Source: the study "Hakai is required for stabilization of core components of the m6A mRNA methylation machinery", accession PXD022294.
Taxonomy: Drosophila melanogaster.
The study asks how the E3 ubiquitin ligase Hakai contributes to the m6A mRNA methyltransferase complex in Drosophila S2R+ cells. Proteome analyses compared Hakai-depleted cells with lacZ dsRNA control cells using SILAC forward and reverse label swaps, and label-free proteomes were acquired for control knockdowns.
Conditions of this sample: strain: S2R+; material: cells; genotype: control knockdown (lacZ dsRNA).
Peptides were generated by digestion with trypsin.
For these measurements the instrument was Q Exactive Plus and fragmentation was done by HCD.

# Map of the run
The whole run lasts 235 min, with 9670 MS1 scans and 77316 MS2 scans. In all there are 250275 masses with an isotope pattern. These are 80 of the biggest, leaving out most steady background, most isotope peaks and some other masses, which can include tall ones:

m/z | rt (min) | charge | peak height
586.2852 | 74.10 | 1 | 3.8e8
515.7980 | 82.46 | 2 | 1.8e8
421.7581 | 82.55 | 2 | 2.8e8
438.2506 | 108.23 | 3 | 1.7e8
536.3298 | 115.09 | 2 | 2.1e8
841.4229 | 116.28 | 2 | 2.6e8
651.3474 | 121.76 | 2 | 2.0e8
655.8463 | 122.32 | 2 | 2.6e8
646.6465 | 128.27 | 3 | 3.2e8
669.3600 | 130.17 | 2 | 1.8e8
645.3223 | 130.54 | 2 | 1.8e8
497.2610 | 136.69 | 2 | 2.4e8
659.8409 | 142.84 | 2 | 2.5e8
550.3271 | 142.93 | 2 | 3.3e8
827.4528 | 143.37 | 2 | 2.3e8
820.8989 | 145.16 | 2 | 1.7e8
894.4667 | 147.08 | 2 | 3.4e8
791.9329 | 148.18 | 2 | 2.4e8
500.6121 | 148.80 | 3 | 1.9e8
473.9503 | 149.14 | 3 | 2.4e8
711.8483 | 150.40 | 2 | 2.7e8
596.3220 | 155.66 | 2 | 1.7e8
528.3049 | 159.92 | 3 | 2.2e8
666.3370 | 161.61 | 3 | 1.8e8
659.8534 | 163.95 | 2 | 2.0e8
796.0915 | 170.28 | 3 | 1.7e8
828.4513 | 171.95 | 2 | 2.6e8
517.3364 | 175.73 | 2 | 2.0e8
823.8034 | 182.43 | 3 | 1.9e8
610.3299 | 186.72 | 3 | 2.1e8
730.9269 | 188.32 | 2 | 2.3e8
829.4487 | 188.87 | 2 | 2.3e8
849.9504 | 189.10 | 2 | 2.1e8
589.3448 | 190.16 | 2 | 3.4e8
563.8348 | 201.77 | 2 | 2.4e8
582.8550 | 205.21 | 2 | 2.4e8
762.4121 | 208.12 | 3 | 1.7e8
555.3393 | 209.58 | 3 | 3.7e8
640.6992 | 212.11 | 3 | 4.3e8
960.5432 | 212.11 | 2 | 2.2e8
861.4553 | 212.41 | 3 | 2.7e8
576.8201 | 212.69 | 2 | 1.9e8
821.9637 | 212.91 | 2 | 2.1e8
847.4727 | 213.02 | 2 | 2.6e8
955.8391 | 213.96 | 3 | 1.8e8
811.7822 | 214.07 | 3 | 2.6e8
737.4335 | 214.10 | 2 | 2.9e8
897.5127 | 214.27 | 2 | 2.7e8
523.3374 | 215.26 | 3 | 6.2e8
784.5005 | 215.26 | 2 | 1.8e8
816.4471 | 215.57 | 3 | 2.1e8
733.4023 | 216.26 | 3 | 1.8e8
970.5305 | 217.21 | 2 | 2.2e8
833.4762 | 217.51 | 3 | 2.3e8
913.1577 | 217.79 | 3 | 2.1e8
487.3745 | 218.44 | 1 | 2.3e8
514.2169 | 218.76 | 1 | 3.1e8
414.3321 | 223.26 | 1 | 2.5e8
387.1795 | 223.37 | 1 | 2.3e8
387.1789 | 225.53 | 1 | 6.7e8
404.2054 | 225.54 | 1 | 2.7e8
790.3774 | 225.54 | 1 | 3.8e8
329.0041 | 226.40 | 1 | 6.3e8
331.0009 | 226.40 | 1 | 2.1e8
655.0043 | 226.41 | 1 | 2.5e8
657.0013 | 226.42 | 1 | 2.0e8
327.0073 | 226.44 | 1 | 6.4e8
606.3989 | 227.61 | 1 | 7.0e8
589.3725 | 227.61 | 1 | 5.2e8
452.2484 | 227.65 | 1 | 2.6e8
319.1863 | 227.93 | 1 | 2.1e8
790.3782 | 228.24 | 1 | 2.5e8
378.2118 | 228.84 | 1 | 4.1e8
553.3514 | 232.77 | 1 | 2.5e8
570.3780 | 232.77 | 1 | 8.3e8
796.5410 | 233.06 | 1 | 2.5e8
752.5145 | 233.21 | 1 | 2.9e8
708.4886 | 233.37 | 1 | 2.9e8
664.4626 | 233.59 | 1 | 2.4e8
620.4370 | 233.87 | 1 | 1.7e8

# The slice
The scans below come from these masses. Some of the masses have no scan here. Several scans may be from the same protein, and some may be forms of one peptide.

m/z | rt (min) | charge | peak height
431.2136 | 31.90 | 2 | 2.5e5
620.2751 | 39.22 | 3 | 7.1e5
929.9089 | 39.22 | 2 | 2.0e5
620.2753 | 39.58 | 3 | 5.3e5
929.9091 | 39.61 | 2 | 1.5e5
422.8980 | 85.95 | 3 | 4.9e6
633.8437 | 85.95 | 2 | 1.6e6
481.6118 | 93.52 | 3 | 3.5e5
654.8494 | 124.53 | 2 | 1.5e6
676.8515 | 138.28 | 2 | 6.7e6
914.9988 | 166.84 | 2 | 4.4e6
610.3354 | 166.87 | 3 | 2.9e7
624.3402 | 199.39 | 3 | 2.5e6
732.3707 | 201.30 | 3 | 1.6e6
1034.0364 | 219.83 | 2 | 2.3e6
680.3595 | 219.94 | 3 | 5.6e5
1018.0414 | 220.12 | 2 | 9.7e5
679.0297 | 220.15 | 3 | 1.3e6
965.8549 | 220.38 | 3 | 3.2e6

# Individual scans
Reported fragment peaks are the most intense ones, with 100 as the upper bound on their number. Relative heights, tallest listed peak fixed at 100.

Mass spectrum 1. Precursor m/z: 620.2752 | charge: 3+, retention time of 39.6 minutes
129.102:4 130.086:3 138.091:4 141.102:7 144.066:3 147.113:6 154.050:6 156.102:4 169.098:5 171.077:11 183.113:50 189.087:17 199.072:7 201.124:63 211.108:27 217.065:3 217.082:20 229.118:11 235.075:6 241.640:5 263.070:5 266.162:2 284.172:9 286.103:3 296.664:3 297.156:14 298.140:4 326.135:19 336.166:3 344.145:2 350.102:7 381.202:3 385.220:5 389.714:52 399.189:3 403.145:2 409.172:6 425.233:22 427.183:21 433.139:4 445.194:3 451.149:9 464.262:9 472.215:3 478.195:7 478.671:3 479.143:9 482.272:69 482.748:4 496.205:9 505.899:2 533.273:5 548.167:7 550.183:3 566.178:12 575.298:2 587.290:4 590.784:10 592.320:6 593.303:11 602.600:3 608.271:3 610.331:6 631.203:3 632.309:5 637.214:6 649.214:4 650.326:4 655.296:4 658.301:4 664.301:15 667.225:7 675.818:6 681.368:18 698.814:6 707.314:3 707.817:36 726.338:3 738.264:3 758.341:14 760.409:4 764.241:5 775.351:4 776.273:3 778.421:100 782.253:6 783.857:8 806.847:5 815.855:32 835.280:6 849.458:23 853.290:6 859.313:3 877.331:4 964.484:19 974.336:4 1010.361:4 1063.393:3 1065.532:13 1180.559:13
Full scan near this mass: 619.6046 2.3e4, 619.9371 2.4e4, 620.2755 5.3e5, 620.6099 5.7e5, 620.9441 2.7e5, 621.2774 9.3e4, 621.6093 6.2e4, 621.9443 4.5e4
Rank 1: EVDTSM[Oxidation]DTDAPAQPTHK 0.99
Source protein: Dynein heavy chain, cytoplasmic (Dhc64C, P37276)
Peak labels: 129.102 y1-H2O; 130.086 y1-NH3; 141.102 AP-CO internal; 147.113 y1; 169.098 AP internal; 171.077 TS-H2O internal; 189.087 TS internal; 199.072 DT-H2O internal; 201.124 a2; 211.108 b2-H2O; 217.065 SM[Oxidation]-H2O internal; 217.082 DT internal; 229.118 b2; 235.075 SM[Oxidation] internal; 241.640 y4(2+); 263.070 M[Oxidation]D internal; 266.162 y2-H2O; 284.172 y2; 296.664 y5-H2O(2+); 297.156 y5-NH3(2+); 326.135 b3-H2O; 336.166 PTH internal; 344.145 b3; 350.102 SM[Oxidation]D internal; 381.202 y7-NH3(2+); 385.220 y3; 389.714 y7(2+); 403.145 DTDA internal; 425.233 y8(2+); 427.183 b4-H2O; 445.194 b4; 451.149 DTSM[Oxidation] internal; 464.262 y4-H2O; 479.143 M[Oxidation]DTD internal; 482.272 y4; 482.748 y9(2+); 505.899 y14(3+); 533.273 y10(2+); 590.784 y11(2+); 592.320 y5-H2O; 593.303 y5-NH3; 610.331 y5; 655.296 y12-H2O(2+); 664.301 y12(2+); 675.818 y13-CH4SO(2+); 681.368 y6; 698.814 y13-H2O(2+); 707.817 y13(2+); 726.338 y14-CH4SO(2+); 758.341 y14(2+); 760.409 y7-H2O; 776.273 b7-H2O; 778.421 y7; 783.857 y15-CH4SO(2+); 806.847 y15-H2O(2+); 815.855 y15(2+); 849.458 y8; 877.331 b8-H2O; 964.484 y9; 1010.361 b9; 1063.393 b10-H2O; 1065.532 y10; 1180.559 y11

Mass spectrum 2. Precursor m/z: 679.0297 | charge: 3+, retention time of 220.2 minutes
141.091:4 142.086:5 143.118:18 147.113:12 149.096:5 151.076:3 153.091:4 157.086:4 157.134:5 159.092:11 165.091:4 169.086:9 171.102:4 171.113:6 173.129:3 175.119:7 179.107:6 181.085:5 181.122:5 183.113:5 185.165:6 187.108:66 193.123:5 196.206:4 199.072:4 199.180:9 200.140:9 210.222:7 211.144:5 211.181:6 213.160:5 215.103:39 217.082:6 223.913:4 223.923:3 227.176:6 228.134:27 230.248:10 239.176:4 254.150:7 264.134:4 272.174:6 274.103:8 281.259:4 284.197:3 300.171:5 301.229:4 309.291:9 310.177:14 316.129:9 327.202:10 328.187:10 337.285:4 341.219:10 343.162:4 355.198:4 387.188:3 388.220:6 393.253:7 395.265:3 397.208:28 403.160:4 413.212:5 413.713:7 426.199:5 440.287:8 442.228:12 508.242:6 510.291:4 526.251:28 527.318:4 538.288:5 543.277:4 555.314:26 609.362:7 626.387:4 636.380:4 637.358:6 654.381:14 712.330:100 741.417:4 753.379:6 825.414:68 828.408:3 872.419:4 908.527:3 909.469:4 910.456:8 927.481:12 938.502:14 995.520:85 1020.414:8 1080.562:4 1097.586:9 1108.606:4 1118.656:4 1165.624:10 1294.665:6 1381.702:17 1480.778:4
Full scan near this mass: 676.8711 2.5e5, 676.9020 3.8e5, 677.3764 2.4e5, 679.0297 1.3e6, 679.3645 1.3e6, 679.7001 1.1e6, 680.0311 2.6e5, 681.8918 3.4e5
Rank 1: DVLNLVSEGIGLIWESYK 0.99
Source protein: Dynein heavy chain, cytoplasmic (Dhc64C, P37276)
Peak labels: 143.118 GI-CO internal; 147.113 y1; 159.092 imm W; 171.113 GI internal; 185.165 VL-CO internal; 187.108 a2; 199.072 SE-H2O internal; 199.180 LI-CO internal; 200.140 LN-CO internal; 213.160 VL internal; 215.103 b2; 217.082 SE internal; 227.176 LI internal; 228.134 LN internal; 272.174 IW-CO internal; 274.103 SEG internal; 284.197 IGL internal; 300.171 IW internal; 310.177 y2; 316.129 WE internal; 327.202 VLN internal; 328.187 b3; 341.219 LNL internal; 387.188 SEGI internal; 397.208 y3; 403.160 WES internal; 413.212 y6(2+); 440.287 VLNL internal; 442.228 b4; 508.242 y4-H2O; 526.251 y4; 527.318 a5; 538.288 b5-NH3; 555.314 b5; 626.387 a6; 637.358 b6-NH3; 654.381 b6; 712.330 y5; 741.417 b7; 825.414 y6; 909.469 b9-H2O; 910.456 b9-NH3; 927.481 b9; 938.502 y7; 995.520 y8; 1080.562 b11-NH3; 1097.586 b11; 1108.606 y9; 1165.624 y10; 1294.665 y11; 1381.702 y12; 1480.778 y13

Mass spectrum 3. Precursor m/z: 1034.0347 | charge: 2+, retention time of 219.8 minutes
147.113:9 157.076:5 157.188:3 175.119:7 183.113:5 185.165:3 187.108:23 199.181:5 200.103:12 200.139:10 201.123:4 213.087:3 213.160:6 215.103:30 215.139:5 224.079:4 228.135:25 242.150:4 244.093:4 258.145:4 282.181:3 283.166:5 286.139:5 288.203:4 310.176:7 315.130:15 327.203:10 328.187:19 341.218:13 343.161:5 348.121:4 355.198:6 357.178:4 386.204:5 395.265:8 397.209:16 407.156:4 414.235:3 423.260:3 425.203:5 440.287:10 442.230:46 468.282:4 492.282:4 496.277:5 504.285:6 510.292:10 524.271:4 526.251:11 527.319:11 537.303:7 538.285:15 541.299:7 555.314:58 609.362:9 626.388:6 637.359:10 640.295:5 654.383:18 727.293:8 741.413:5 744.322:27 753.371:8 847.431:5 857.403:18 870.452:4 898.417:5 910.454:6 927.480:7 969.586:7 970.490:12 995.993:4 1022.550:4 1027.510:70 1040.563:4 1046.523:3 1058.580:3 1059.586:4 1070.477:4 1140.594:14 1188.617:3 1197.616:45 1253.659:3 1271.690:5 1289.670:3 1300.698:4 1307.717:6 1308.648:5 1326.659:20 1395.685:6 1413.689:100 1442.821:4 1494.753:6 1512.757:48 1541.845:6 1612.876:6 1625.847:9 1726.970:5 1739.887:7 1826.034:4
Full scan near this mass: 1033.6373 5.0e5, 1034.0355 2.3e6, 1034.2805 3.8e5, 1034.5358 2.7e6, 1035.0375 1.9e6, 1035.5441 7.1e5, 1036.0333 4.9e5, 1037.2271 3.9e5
Relative to scan 2, the neutral mass is about 31.99 Da heavier. Recurring here: scan 2's b5, b6, b7, b9, y1, y2, y3 and y4. Shifted by that mass: that scan's y5 to 744.322, y6 to 857.403, y7 to 970.490, y8 to 1027.510, y9 to 1140.594.
Rank 1: DVLNLVSEGIGLIW[Dioxidation]ESYK 0.90
Source protein: Dynein heavy chain, cytoplasmic (Dhc64C, P37276)
Peak labels: 147.113 y1; 185.165 VL-CO internal; 187.108 a2; 200.139 LN-CO internal; 213.160 VL internal; 215.103 b2; 228.135 LN internal; 310.176 y2; 327.203 VLN internal; 328.187 b3; 341.218 LNL internal; 348.121 W[Dioxidation]E internal; 357.178 EGIG internal; 397.209 y3; 414.235 a4; 425.203 b4-NH3; 440.287 VLNL internal; 442.230 b4; 526.251 y4; 527.319 a5; 537.303 b5-H2O; 538.285 b5-NH3; 555.314 b5; 626.388 a6; 637.359 b6-NH3; 654.383 b6; 727.293 y5-NH3; 741.413 b7; 744.322 y5; 857.403 y6; 870.452 b8; 910.454 b9-NH3; 927.480 b9; 970.490 y7; 1022.550 b10-H2O; 1027.510 y8; 1040.563 b10; 1140.594 y9; 1197.616 y10; 1308.648 y11-H2O; 1326.659 y11; 1395.685 y12-H2O; 1413.689 y12; 1494.753 y13-H2O; 1512.757 y13; 1625.847 y14; 1739.887 y15

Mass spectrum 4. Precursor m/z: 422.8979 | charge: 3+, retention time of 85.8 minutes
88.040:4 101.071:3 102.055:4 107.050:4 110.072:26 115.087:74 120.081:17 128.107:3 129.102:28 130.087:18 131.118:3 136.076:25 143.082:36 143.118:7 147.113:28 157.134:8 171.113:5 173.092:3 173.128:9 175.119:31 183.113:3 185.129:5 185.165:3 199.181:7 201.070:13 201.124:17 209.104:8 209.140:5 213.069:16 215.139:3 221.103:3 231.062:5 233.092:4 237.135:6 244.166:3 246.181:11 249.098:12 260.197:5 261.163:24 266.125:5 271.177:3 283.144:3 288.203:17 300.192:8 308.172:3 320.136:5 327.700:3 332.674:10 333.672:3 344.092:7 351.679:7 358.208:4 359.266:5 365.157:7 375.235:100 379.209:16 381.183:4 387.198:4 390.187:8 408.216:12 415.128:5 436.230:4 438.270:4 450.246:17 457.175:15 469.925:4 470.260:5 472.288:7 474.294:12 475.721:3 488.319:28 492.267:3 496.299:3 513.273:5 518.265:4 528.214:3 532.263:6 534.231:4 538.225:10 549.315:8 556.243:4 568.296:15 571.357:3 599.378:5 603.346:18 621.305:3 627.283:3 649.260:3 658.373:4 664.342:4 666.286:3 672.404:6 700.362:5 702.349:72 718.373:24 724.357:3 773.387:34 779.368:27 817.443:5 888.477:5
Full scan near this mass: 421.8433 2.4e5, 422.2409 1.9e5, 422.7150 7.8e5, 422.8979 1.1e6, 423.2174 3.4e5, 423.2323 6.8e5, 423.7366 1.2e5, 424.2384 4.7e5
Rank 1: IQHAVDDLSLR 0.99
Source protein: Dynein heavy chain, cytoplasmic (Dhc64C, P37276)
Peak labels: 88.040 imm D; 101.071 imm Q; 110.072 imm H; 175.119 y1; 271.177 y2-NH3; 288.203 y2; 308.172 HAV internal; 332.674 b6(2+); 358.208 y3-NH3; 375.235 y3; 379.209 b3; 381.183 b7-H2O(2+); 390.187 b7(2+); 436.230 y8-NH3(2+); 450.246 b4; 488.319 y4; 513.273 y9(2+); 549.315 b5; 568.296 y10-H2O(2+); 603.346 y5; 664.342 b6; 700.362 y6-H2O; 718.373 y6; 779.368 b7; 817.443 y7; 888.477 y8

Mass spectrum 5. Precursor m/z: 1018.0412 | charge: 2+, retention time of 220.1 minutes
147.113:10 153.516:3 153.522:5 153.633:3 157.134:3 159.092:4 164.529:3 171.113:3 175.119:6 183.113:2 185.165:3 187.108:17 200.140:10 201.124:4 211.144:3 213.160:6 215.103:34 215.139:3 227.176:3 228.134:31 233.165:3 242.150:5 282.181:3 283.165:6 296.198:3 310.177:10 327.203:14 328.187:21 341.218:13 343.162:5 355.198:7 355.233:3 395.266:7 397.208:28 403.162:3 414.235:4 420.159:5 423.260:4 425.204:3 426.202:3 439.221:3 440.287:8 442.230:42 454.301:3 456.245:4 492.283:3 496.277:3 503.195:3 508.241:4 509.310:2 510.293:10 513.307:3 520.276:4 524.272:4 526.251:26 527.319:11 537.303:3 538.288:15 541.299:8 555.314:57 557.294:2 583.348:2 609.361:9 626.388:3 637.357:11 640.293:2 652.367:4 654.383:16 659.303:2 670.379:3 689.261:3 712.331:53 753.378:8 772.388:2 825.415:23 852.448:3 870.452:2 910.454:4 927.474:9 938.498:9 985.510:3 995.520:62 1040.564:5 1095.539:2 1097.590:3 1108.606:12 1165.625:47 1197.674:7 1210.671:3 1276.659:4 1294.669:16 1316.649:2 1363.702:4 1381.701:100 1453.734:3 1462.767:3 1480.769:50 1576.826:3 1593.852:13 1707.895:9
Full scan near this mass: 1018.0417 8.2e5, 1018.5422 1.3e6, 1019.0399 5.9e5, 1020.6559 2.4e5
Same neutral mass as scan 2, in a different charge state and at about the same time. The peaks in common include scan 2's y6, y7, y8, y9, y10, y11, y12 and y13.
Rank 1: DVLNLVSEGIGLIWESYK 0.99
Source protein: Dynein heavy chain, cytoplasmic (Dhc64C, P37276)
Peak labels: 147.113 y1; 159.092 imm W; 171.113 GI internal; 185.165 VL-CO internal; 187.108 a2; 200.140 LN-CO internal; 213.160 VL internal; 215.103 b2; 227.176 LI internal; 228.134 LN internal; 310.177 y2; 327.203 VLN internal; 328.187 b3; 341.218 LNL internal; 397.208 y3; 403.162 WES internal; 414.235 a4; 425.204 b4-NH3; 440.287 VLNL internal; 442.230 b4; 508.241 y4-H2O; 526.251 y4; 527.319 a5; 537.303 b5-H2O; 538.288 b5-NH3; 555.314 b5; 626.388 a6; 637.357 b6-NH3; 654.383 b6; 712.331 y5; 825.415 y6; 852.448 b8-H2O; 870.452 b8; 910.454 b9-NH3; 927.474 b9; 938.498 y7; 995.520 y8; 1040.564 b10; 1097.590 b11; 1108.606 y9; 1165.625 y10; 1210.671 b12; 1276.659 y11-H2O; 1294.669 y11; 1363.702 y12-H2O; 1381.701 y12; 1462.767 y13-H2O; 1480.769 y13; 1576.826 y14-NH3; 1593.852 y14; 1707.895 y15

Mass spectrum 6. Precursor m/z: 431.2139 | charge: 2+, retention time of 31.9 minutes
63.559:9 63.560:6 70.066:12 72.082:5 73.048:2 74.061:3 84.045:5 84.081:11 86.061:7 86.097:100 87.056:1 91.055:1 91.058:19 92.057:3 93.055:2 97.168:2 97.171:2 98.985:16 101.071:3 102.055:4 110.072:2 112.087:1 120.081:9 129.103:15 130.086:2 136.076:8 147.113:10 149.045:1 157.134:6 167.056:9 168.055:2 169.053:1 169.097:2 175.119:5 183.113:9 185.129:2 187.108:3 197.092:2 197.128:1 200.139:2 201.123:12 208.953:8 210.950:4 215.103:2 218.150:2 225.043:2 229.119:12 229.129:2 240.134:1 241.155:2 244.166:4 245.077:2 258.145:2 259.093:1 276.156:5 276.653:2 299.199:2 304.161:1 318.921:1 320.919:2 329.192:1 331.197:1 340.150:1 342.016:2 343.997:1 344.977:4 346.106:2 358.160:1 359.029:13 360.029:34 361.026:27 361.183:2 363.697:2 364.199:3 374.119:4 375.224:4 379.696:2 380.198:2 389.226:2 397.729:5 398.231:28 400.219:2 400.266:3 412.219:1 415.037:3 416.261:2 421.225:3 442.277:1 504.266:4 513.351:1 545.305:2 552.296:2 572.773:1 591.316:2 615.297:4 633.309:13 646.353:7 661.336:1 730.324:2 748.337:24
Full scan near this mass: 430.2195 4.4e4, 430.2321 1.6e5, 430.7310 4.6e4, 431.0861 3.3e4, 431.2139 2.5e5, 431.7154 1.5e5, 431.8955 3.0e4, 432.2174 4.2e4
Rank 1: LDEEVEK 0.99
Source protein: Dynein heavy chain, cytoplasmic (Dhc64C, P37276)
Peak labels: 72.082 imm V; 84.045 imm E-H2O; 84.081 imm K-NH3; 86.097 imm L/I; 102.055 imm E; 129.103 y1-H2O; 130.086 y1-NH3; 147.113 y1; 201.123 a2; 229.119 b2; 258.145 y2-H2O; 276.156 y2; 340.150 b3-H2O; 358.160 b3; 374.119 DEE internal; 375.224 y3; 504.266 y4; 615.297 y5-H2O; 633.309 y5; 730.324 y6-H2O; 748.337 y6

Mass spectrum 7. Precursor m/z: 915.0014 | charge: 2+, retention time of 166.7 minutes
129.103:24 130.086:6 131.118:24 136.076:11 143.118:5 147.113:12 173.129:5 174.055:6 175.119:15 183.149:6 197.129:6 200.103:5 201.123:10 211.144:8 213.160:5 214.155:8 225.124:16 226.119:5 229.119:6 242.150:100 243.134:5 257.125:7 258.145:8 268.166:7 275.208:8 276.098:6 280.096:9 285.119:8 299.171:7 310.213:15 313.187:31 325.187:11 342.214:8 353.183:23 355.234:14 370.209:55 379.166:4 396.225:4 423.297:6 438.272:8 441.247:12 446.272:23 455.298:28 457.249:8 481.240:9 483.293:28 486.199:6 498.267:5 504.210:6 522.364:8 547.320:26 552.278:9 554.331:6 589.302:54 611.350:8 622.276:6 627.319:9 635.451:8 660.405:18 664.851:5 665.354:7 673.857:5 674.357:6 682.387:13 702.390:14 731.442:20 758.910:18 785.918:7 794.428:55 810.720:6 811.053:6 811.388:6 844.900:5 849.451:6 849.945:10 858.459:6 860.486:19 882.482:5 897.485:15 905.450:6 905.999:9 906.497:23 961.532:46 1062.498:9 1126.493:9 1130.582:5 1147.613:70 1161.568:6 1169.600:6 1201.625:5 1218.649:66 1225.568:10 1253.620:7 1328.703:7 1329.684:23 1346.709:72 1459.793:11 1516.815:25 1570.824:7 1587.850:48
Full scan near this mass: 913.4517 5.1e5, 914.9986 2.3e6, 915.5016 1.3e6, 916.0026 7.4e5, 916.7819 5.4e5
Rank 1: LQAGIQAWTEALTGNKK 0.99
Source protein: Dynein heavy chain, cytoplasmic (Dhc64C, P37276)
Peak labels: 129.103 y1-H2O; 130.086 y1-NH3; 147.113 y1; 200.103 QA internal; 214.155 a2; 225.124 b2-NH3; 242.150 b2; 257.125 QAG internal; 275.208 y2; 299.171 GIQ internal; 313.187 b3; 342.214 a4; 353.183 b4-NH3; 370.209 b4; 446.272 y4; 455.298 a5; 483.293 b5; 547.320 y5; 611.350 b6; 660.405 y6; 664.851 y12-H2O(2+); 665.354 y12-H2O(2+) 13C; 673.857 y12(2+); 674.357 y12(2+) 13C; 682.387 b7; 731.442 y7; 758.910 y14(2+); 785.918 y15-NH3(2+); 794.428 y15(2+); 849.451 y16-H2O(2+); 849.945 y16-NH3(2+); 858.459 y16(2+); 860.486 y8; 905.999 p-H2O(2+); 961.532 y9; 1130.582 y10-NH3; 1147.613 y10; 1169.600 b11; 1201.625 y11-NH3; 1218.649 y11; 1328.703 y12-H2O; 1329.684 y12-NH3; 1346.709 y12; 1459.793 y13; 1516.815 y14; 1570.824 y15-NH3; 1587.850 y15

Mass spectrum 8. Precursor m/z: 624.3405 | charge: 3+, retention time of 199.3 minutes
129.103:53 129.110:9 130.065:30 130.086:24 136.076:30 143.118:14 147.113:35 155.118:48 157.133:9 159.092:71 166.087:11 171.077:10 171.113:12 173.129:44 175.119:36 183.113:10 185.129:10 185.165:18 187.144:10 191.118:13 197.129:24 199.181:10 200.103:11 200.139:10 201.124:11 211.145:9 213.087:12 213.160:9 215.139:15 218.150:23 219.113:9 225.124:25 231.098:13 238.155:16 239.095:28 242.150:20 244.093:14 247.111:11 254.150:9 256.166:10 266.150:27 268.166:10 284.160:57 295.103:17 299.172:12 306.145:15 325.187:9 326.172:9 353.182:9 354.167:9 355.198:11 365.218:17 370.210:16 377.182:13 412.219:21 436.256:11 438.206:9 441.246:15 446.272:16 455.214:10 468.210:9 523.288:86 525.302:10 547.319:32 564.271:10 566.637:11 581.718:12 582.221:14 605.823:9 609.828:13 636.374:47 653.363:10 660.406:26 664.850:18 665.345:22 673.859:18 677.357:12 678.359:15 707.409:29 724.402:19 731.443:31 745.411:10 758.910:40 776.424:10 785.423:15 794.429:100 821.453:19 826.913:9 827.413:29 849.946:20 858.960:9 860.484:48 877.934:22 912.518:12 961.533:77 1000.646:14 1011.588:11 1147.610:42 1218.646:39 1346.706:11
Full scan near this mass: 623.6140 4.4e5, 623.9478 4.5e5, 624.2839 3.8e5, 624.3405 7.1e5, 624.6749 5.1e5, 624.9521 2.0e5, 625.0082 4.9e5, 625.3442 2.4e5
Relative to scan 7, this peptide measures about 42.01 Da heavier. Recurring here: that scan's y8, y9, y10, y11, y12, y12(2+), y14(2+) and y15(2+). Shifted by that mass: that scan's b2 to 284.160, b3 to 355.198, b4 to 412.219, b5 to 525.302, b6 to 653.363.
Rank 1: [Acetyl]-LQAGIQAWTEALTGNKK 0.70
Source protein: Dynein heavy chain, cytoplasmic (Dhc64C, P37276), if the peptide is right
Peak labels: 129.103 y1-H2O; 130.086 y1-NH3; 143.118 GI-CO internal; 147.113 y1; 157.133 AL-CO internal; 159.092 imm W; 171.113 GI internal; 185.129 AL internal; 187.144 LT-CO internal; 197.129 LT-H2O internal; 200.103 QA internal; 213.087 TE-H2O internal; 215.139 LT internal; 231.098 TE internal; 242.150 IQ internal; 256.166 a2; 266.150 b2-H2O; 284.160 b2; 299.172 GIQ internal; 355.198 b3; 370.210 QAGI internal; 412.219 b4; 446.272 y4; 525.302 b5; 547.319 y5; 609.828 y11(2+); 653.363 b6; 660.406 y6; 664.850 y12-H2O(2+); 665.345 y12-NH3(2+); 673.859 y12(2+); 724.402 b7; 731.443 y7; 758.910 y14(2+); 785.423 y15-H2O(2+); 794.429 y15(2+); 849.946 y16-NH3(2+); 860.484 y8; 961.533 y9; 1147.610 y10; 1218.646 y11; 1346.706 y12

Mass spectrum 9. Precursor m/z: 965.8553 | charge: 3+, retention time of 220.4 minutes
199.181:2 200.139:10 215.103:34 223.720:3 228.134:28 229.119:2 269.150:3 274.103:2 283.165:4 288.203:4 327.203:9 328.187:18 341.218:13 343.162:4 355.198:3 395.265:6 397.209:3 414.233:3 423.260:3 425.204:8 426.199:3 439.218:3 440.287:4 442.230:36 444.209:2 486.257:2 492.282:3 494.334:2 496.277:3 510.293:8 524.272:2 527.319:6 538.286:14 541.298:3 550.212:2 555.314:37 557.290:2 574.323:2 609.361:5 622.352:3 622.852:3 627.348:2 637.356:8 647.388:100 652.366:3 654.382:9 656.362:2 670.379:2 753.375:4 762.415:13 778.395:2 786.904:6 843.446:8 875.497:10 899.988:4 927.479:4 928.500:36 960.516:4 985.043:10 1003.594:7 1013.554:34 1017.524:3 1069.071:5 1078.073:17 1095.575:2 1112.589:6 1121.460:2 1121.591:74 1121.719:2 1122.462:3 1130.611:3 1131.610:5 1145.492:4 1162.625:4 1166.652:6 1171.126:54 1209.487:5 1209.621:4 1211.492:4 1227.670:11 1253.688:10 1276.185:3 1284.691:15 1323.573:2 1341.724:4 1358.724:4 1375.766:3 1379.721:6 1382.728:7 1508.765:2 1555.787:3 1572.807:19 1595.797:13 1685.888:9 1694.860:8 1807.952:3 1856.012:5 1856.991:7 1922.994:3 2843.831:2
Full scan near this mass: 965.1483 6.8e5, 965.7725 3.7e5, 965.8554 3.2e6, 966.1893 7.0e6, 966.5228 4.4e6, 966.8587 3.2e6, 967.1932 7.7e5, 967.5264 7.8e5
Against scan 5, the neutral mass is about 860.48 Da heavier. Shared peaks include that scan's b2, b3, b4, b5, b6 and b9. Moved by the same mass: that scan's y5 to 1572.807 (y12 here), y6 to 1685.888 (y13 here).
Rank 1: DVLNLVSEGIGLIW[Trp->Kynurenin]ESYKLDPYVIR 0.90
Source protein: Dynein heavy chain, cytoplasmic (Dhc64C, P37276)
Peak labels: 200.139 LN-CO internal; 215.103 b2; 228.134 LN internal; 229.119 LD internal; 274.103 SEG internal; 288.203 y2; 327.203 VLN internal; 328.187 b3; 341.218 LNL internal; 414.233 a4; 425.204 b4-NH3; 440.287 VLNL internal; 442.230 b4; 492.282 SYKL internal; 527.319 a5; 538.286 b5-NH3; 555.314 b5; 627.348 y10(2+); 637.356 b6-NH3; 647.388 y5; 654.382 b6; 762.415 y6; 778.395 y12-NH3(2+); 786.904 y12(2+); 843.446 y13(2+); 875.497 y7; 899.988 y14(2+); 927.479 b9; 928.500 y15(2+); 985.043 y16(2+); 1003.594 y8; 1013.554 y17(2+); 1069.071 y18-H2O(2+); 1078.073 y18(2+); 1112.589 y19-H2O(2+); 1121.591 y19(2+); 1166.652 y9; 1171.126 y20(2+); 1227.670 y21(2+); 1253.688 y10; 1276.185 y22-NH3(2+); 1284.691 y22(2+); 1382.728 y11; 1555.787 y12-NH3; 1572.807 y12; 1685.888 y13

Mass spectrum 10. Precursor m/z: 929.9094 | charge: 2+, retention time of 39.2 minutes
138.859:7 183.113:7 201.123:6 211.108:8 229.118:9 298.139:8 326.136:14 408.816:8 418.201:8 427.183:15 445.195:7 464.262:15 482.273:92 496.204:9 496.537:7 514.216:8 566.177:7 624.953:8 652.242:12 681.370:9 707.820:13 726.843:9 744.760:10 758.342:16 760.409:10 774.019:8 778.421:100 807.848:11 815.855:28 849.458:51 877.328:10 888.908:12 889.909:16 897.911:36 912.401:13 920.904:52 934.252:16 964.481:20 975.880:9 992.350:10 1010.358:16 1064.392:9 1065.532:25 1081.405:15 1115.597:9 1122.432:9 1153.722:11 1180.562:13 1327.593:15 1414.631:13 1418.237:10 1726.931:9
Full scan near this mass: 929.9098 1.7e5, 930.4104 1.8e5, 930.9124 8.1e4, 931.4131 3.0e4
Same neutral mass as scan 1, in a different charge state and at about the same time. The peaks in common include that scan's y7, y8, y9, y10, y11, y13(2+), y14(2+) and y15(2+).
Rank 1: EVDTSM[Oxidation]DTDAPAQPTHK 0.99
Source protein: Dynein heavy chain, cytoplasmic (Dhc64C, P37276)
Peak labels: 201.123 a2; 211.108 b2-H2O; 229.118 b2; 326.136 b3-H2O; 427.183 b4-H2O; 445.195 b4; 464.262 y4-H2O; 482.273 y4; 514.216 b5-H2O; 681.370 y6; 707.820 y13(2+); 758.342 y14(2+); 760.409 y7-H2O; 778.421 y7; 815.855 y15(2+); 849.458 y8; 877.328 b8-H2O; 897.911 p-CH4SO(2+); 920.904 p-H2O(2+); 964.481 y9; 992.350 b9-H2O; 1010.358 b9; 1065.532 y10; 1081.405 b10; 1180.562 y11; 1327.593 y12; 1414.631 y13

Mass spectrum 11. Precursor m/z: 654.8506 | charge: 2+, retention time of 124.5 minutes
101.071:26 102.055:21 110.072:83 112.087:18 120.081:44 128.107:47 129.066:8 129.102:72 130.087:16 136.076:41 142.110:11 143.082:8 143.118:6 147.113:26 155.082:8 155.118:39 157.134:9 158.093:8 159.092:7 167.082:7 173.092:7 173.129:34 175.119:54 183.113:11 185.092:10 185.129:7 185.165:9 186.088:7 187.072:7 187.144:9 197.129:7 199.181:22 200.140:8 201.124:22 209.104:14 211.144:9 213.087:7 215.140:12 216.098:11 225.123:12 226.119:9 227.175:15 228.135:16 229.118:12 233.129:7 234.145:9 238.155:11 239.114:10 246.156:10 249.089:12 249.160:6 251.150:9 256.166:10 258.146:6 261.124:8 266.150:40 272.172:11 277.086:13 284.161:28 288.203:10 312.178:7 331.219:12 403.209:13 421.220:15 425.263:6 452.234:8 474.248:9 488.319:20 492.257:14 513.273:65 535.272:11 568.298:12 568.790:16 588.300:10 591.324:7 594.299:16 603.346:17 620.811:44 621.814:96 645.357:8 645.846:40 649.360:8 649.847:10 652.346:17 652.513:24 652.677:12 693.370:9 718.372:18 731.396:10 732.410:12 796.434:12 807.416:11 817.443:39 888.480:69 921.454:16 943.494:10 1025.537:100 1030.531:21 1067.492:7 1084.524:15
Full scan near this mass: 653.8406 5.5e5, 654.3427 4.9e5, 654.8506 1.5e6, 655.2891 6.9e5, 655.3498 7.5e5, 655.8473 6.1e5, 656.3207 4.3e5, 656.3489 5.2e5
Compared with scan 4, this peptide measures about 42.01 Da heavier. Recurring here: that scan's y1, y2, y4, y5, y6, y7, y8 and y9(2+). Moved by the same mass: scan 4's b3 to 421.220, b4 to 492.257, b5 to 591.324.
Rank 1: [Acetyl]-IQHAVDDLSLR 0.60
Source protein: Dynein heavy chain, cytoplasmic (Dhc64C, P37276), if the peptide is right
Peak labels: 101.071 imm Q; 110.072 imm H; 112.087 imm R-NH3; 128.107 a1; 158.093 y1-NH3; 175.119 y1; 256.166 a2; 266.150 b2-H2O; 284.161 b2; 288.203 y2; 403.209 b3-H2O; 421.220 b3; 474.248 b4-H2O; 488.319 y4; 492.257 b4; 513.273 y9(2+); 568.298 y10-H2O(2+); 568.790 y10-NH3(2+); 591.324 b5; 603.346 y5; 645.846 p-H2O(2+); 718.372 y6; 817.443 y7; 888.480 y8; 1025.537 y9

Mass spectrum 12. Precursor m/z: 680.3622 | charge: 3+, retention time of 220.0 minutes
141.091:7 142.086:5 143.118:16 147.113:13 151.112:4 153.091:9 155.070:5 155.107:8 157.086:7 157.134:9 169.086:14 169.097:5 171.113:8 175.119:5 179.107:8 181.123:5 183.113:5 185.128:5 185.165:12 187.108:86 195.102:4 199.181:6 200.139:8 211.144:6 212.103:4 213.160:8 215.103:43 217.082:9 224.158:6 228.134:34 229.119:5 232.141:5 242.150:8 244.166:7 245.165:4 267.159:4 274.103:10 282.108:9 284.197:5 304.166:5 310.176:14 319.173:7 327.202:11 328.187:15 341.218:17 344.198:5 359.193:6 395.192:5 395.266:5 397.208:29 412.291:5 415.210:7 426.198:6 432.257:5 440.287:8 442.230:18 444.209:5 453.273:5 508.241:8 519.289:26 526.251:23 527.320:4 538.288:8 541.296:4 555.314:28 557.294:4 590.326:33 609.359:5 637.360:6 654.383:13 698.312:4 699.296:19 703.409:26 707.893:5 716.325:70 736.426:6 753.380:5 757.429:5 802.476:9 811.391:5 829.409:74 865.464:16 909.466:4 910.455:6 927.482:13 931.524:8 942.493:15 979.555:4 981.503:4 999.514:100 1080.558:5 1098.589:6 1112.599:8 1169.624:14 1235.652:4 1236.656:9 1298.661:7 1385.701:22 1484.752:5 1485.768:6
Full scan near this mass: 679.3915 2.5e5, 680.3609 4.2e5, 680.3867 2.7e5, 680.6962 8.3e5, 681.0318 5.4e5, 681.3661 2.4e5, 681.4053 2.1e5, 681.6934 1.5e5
Against scan 5, this peptide measures about 4.00 Da heavier. The peaks in common include that scan's b4, b5, b6, b9, y1, y2, y3 and y4. Moved by the same mass: that scan's y5 to 716.325, y6 to 829.409, y7 to 942.493, y8 to 999.514, y9 to 1112.599.
Rank 1: DVLNLVSEGIGLIW[Trp->Kynurenin]ESYK 0.90
Source protein: Dynein heavy chain, cytoplasmic (Dhc64C, P37276)
Peak labels: 143.118 GI-CO internal; 147.113 y1; 171.113 GI internal; 185.165 VL-CO internal; 187.108 a2; 200.139 LN-CO internal; 213.160 VL internal; 215.103 b2; 217.082 SE internal; 228.134 LN internal; 274.103 SEG internal; 284.197 IGL internal; 304.166 IW[Trp->Kynurenin] internal; 310.176 y2; 327.202 VLN internal; 328.187 b3; 341.218 LNL internal; 397.208 y3; 415.210 y6(2+); 440.287 VLNL internal; 442.230 b4; 508.241 y4-H2O; 526.251 y4; 527.320 a5; 538.288 b5-NH3; 555.314 b5; 637.360 b6-NH3; 654.383 b6; 698.312 y5-H2O; 699.296 y5-NH3; 716.325 y5; 811.391 y6-H2O; 829.409 y6; 909.466 b9-H2O; 910.455 b9-NH3; 927.482 b9; 942.493 y7; 981.503 y8-H2O; 999.514 y8; 1080.558 b11-NH3; 1112.599 y9; 1169.624 y10; 1298.661 y11; 1385.701 y12; 1484.752 y13; 1485.768 y13 13C

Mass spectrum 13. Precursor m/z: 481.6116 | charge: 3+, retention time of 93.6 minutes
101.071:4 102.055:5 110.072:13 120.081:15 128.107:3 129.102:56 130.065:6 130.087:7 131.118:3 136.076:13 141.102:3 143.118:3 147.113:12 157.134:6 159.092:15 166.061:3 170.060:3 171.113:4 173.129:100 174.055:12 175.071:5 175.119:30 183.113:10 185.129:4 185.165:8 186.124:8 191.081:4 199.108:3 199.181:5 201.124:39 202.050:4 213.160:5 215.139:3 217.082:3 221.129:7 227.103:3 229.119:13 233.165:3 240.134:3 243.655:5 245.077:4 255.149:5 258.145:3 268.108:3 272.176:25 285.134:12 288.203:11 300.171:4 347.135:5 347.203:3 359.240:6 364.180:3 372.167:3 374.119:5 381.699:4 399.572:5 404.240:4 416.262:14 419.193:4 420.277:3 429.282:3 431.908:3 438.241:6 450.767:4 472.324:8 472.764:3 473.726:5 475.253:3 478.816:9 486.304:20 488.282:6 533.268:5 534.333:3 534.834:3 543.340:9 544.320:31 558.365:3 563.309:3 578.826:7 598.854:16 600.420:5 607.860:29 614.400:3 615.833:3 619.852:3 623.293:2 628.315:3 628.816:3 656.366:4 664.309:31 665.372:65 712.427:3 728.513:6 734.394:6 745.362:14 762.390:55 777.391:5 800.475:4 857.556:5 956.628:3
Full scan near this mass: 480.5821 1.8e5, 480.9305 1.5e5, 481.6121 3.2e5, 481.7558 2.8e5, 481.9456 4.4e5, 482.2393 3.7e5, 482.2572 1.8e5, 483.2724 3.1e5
Relative to scan 6, this peptide measures about 581.40 Da heavier. The peaks in common include that scan's b2. Moved by the same mass: that scan's y1 to 728.513 (y6 here), y2 to 857.556 (y7 here), y3 to 956.628 (y8 here).
Rank 1: LDEEVEKKLALR 0.99
Source protein: Dynein heavy chain, cytoplasmic (Dhc64C, P37276)
Peak labels: 102.055 imm E; 175.119 y1; 201.124 a2; 229.119 b2; 288.203 y2; 359.240 y3; 374.119 DEE internal; 420.277 y7-H2O(2+); 429.282 y7(2+); 472.324 y4; 478.816 y8(2+); 534.333 y9-H2O(2+); 534.834 y9-H2O(2+) 13C; 543.340 y9(2+); 598.854 y10-H2O(2+); 600.420 y5; 607.860 y10(2+); 656.366 y11-H2O(2+); 665.372 y11(2+); 728.513 y6; 857.556 y7; 956.628 y8

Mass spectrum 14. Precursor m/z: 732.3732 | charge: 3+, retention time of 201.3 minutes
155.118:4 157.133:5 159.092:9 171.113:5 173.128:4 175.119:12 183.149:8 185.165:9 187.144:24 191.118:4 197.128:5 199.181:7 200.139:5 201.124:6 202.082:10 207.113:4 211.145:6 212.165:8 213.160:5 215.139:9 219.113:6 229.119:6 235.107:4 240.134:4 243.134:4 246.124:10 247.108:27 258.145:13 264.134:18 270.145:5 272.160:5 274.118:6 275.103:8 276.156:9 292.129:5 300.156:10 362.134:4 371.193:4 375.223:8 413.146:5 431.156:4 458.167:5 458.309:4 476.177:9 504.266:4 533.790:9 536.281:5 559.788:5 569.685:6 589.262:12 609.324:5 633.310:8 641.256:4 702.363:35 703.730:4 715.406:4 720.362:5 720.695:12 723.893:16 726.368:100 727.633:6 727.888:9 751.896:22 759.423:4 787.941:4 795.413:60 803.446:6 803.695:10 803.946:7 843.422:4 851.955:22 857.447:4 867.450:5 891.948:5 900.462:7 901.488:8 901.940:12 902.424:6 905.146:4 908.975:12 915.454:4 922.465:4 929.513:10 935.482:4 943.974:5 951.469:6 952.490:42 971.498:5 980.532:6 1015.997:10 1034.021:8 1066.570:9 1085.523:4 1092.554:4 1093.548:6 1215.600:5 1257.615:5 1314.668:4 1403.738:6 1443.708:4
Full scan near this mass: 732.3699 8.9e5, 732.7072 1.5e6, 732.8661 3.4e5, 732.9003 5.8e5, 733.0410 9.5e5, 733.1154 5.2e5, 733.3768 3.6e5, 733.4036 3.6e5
Compared with scan 6, this peptide measures about 1333.68 Da heavier. Recurring here: scan 6's y2, y3, y4 and y5.
Rank 1: QYSNLSVWVTRLDEEVEK 0.99
Source protein: Dynein heavy chain, cytoplasmic (Dhc64C, P37276)
Peak labels: 159.092 imm W; 173.128 LS-CO internal; 201.124 LS internal; 202.082 SN internal; 229.119 LD internal; 258.145 y2-H2O; 264.134 a2; 274.118 b2-H2O; 275.103 b2-NH3; 276.156 y2; 292.129 b2; 362.134 b3-NH3; 375.223 y3; 476.177 b4-NH3; 504.266 y4; 559.788 y9(2+); 589.262 b5-NH3; 609.324 y10(2+); 633.310 y5; 702.363 y11(2+); 726.368 p-H2O(3+); 751.896 y12(2+); 795.413 y13(2+); 851.955 y14(2+); 900.462 y15-NH3(2+); 901.940 b15-H2O(2+); 902.424 b15-NH3(2+); 908.975 y15(2+); 943.974 y16-NH3(2+); 951.469 b16-H2O(2+); 952.490 y16(2+); 1015.997 b17-H2O(2+); 1034.021 y17(2+)

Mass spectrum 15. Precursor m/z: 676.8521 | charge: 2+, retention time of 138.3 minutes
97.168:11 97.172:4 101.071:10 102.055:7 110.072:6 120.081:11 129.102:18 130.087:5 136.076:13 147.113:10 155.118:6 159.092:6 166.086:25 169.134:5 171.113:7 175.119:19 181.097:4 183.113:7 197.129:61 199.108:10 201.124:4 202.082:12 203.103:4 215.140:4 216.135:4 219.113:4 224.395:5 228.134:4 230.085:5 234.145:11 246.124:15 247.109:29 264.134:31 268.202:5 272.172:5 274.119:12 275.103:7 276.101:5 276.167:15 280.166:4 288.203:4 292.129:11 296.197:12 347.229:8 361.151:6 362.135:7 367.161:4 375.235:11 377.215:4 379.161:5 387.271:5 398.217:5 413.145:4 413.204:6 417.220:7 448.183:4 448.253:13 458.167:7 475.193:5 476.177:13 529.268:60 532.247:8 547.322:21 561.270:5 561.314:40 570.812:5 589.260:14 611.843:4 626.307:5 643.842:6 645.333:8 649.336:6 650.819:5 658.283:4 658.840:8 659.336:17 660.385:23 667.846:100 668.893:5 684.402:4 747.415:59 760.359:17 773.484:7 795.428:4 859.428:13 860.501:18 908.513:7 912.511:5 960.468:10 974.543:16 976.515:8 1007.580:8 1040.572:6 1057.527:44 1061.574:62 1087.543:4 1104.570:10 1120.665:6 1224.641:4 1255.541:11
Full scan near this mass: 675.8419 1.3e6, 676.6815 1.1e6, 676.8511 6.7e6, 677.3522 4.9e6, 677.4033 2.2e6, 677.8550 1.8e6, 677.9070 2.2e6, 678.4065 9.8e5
Rank 1: QYSNLSVWVTR 0.99
Source protein: Dynein heavy chain, cytoplasmic (Dhc64C, P37276)
Peak labels: 101.071 a1; 136.076 imm Y; 159.092 imm W; 175.119 y1; 183.113 LS-H2O internal; 201.124 LS internal; 202.082 SN internal; 228.134 NL internal; 264.134 a2; 274.119 b2-H2O; 275.103 b2-NH3; 276.167 y2; 292.129 b2; 361.151 b3-H2O; 362.135 b3-NH3; 375.235 y3; 379.161 b3; 475.193 b4-H2O; 476.177 b4-NH3; 561.314 y4; 589.260 b5-NH3; 660.385 y5; 667.846 p-H2O(2+); 747.415 y6; 860.501 y7; 974.543 y8; 1061.574 y9; 1224.641 y10
Likely interfering peptide: NWRPQILVLSK (2+, m/z 677.40): 147.113 y1; 234.145 y2; 347.229 y3; 795.428 b6; 908.513 b7; 1007.580 b8; 1120.665 b9

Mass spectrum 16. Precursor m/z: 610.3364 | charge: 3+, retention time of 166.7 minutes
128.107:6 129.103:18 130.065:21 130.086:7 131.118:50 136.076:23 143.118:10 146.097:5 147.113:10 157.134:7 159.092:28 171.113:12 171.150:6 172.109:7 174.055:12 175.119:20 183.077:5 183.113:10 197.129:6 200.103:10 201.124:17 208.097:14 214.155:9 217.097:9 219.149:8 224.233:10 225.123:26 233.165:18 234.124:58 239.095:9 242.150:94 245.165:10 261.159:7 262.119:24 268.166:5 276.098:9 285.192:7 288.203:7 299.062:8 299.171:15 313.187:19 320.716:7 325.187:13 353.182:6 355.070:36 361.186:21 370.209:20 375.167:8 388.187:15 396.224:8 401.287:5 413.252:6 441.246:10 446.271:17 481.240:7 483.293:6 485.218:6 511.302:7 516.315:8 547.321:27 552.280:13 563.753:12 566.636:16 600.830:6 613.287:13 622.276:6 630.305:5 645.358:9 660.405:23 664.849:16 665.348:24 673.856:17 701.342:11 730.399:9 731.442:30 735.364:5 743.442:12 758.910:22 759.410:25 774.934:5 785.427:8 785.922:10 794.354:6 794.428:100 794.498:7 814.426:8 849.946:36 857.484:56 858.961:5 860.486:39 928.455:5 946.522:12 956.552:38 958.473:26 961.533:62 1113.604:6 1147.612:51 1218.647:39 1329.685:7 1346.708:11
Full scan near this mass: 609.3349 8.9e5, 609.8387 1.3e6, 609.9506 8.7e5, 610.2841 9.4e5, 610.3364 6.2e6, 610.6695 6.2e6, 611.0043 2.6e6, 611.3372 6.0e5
The same neutral mass as scan 7, at another charge and at about the same time. Recurring here: that scan's y8, y9, y10, y11, y12, y12(2+), y14(2+) and y15(2+).
Rank 1: LQAGIQAWTEALTGNKK 0.99
Source protein: Dynein heavy chain, cytoplasmic (Dhc64C, P37276)
Peak labels: 129.103 y1-H2O; 130.086 y1-NH3; 143.118 GI-CO internal; 147.113 y1; 159.092 imm W; 171.113 GI internal; 172.109 QA-CO internal; 200.103 QA internal; 214.155 a2; 225.123 b2-NH3; 242.150 b2; 285.192 a3; 299.171 GIQ internal; 313.187 b3; 353.182 b4-NH3; 370.209 b4; 446.271 y4; 483.293 b5; 547.321 y5; 660.405 y6; 664.849 y12-H2O(2+); 665.348 y12-NH3(2+); 673.856 y12(2+); 730.399 y13(2+); 731.442 y7; 758.910 y14(2+); 759.410 y14(2+) 13C; 785.427 y15-H2O(2+); 785.922 y15-NH3(2+); 794.428 y15(2+); 849.946 y16-NH3(2+); 860.486 y8; 961.533 y9; 1147.612 y10; 1218.647 y11; 1329.685 y12-NH3; 1346.708 y12

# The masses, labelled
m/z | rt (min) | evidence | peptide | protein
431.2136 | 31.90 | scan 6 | LDEEVEK | Dhc64C
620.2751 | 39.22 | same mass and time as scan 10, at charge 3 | EVDTSM[Oxidation]DTDAPAQPTHK | Dhc64C
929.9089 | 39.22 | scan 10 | EVDTSM[Oxidation]DTDAPAQPTHK | Dhc64C
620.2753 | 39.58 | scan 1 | EVDTSM[Oxidation]DTDAPAQPTHK | Dhc64C
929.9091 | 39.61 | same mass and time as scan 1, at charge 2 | EVDTSM[Oxidation]DTDAPAQPTHK | Dhc64C
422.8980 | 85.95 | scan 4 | IQHAVDDLSLR | Dhc64C
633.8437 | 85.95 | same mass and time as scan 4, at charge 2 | IQHAVDDLSLR | Dhc64C
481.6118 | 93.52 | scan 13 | LDEEVEKKLALR | Dhc64C
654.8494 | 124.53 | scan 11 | [Acetyl]-IQHAVDDLSLR (uncertain) | Dhc64C, if the peptide is right
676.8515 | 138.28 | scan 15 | QYSNLSVWVTR | Dhc64C
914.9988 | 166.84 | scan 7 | LQAGIQAWTEALTGNKK | Dhc64C
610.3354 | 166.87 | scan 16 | LQAGIQAWTEALTGNKK | Dhc64C
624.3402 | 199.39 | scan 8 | [Acetyl]-LQAGIQAWTEALTGNKK (uncertain) | Dhc64C, if the peptide is right
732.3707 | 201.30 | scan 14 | QYSNLSVWVTRLDEEVEK | Dhc64C
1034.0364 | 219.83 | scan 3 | DVLNLVSEGIGLIW[Dioxidation]ESYK | Dhc64C
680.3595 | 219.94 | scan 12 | DVLNLVSEGIGLIW[Trp->Kynurenin]ESYK | Dhc64C
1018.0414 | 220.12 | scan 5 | DVLNLVSEGIGLIWESYK | Dhc64C
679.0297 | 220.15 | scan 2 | DVLNLVSEGIGLIWESYK | Dhc64C
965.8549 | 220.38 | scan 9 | DVLNLVSEGIGLIW[Trp->Kynurenin]ESYKLDPYVIR | Dhc64C

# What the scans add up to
- Scans 1, 2, 3, 4, 5, 6, 7, 9, 10, 12, 13, 14, 15 and 16: 9 peptides of Dynein heavy chain, cytoplasmic (Dhc64C, P37276). These scans cover residues 805-829 and 875-942 of its 4639 residues. Scans 8 and 11 may belong here too.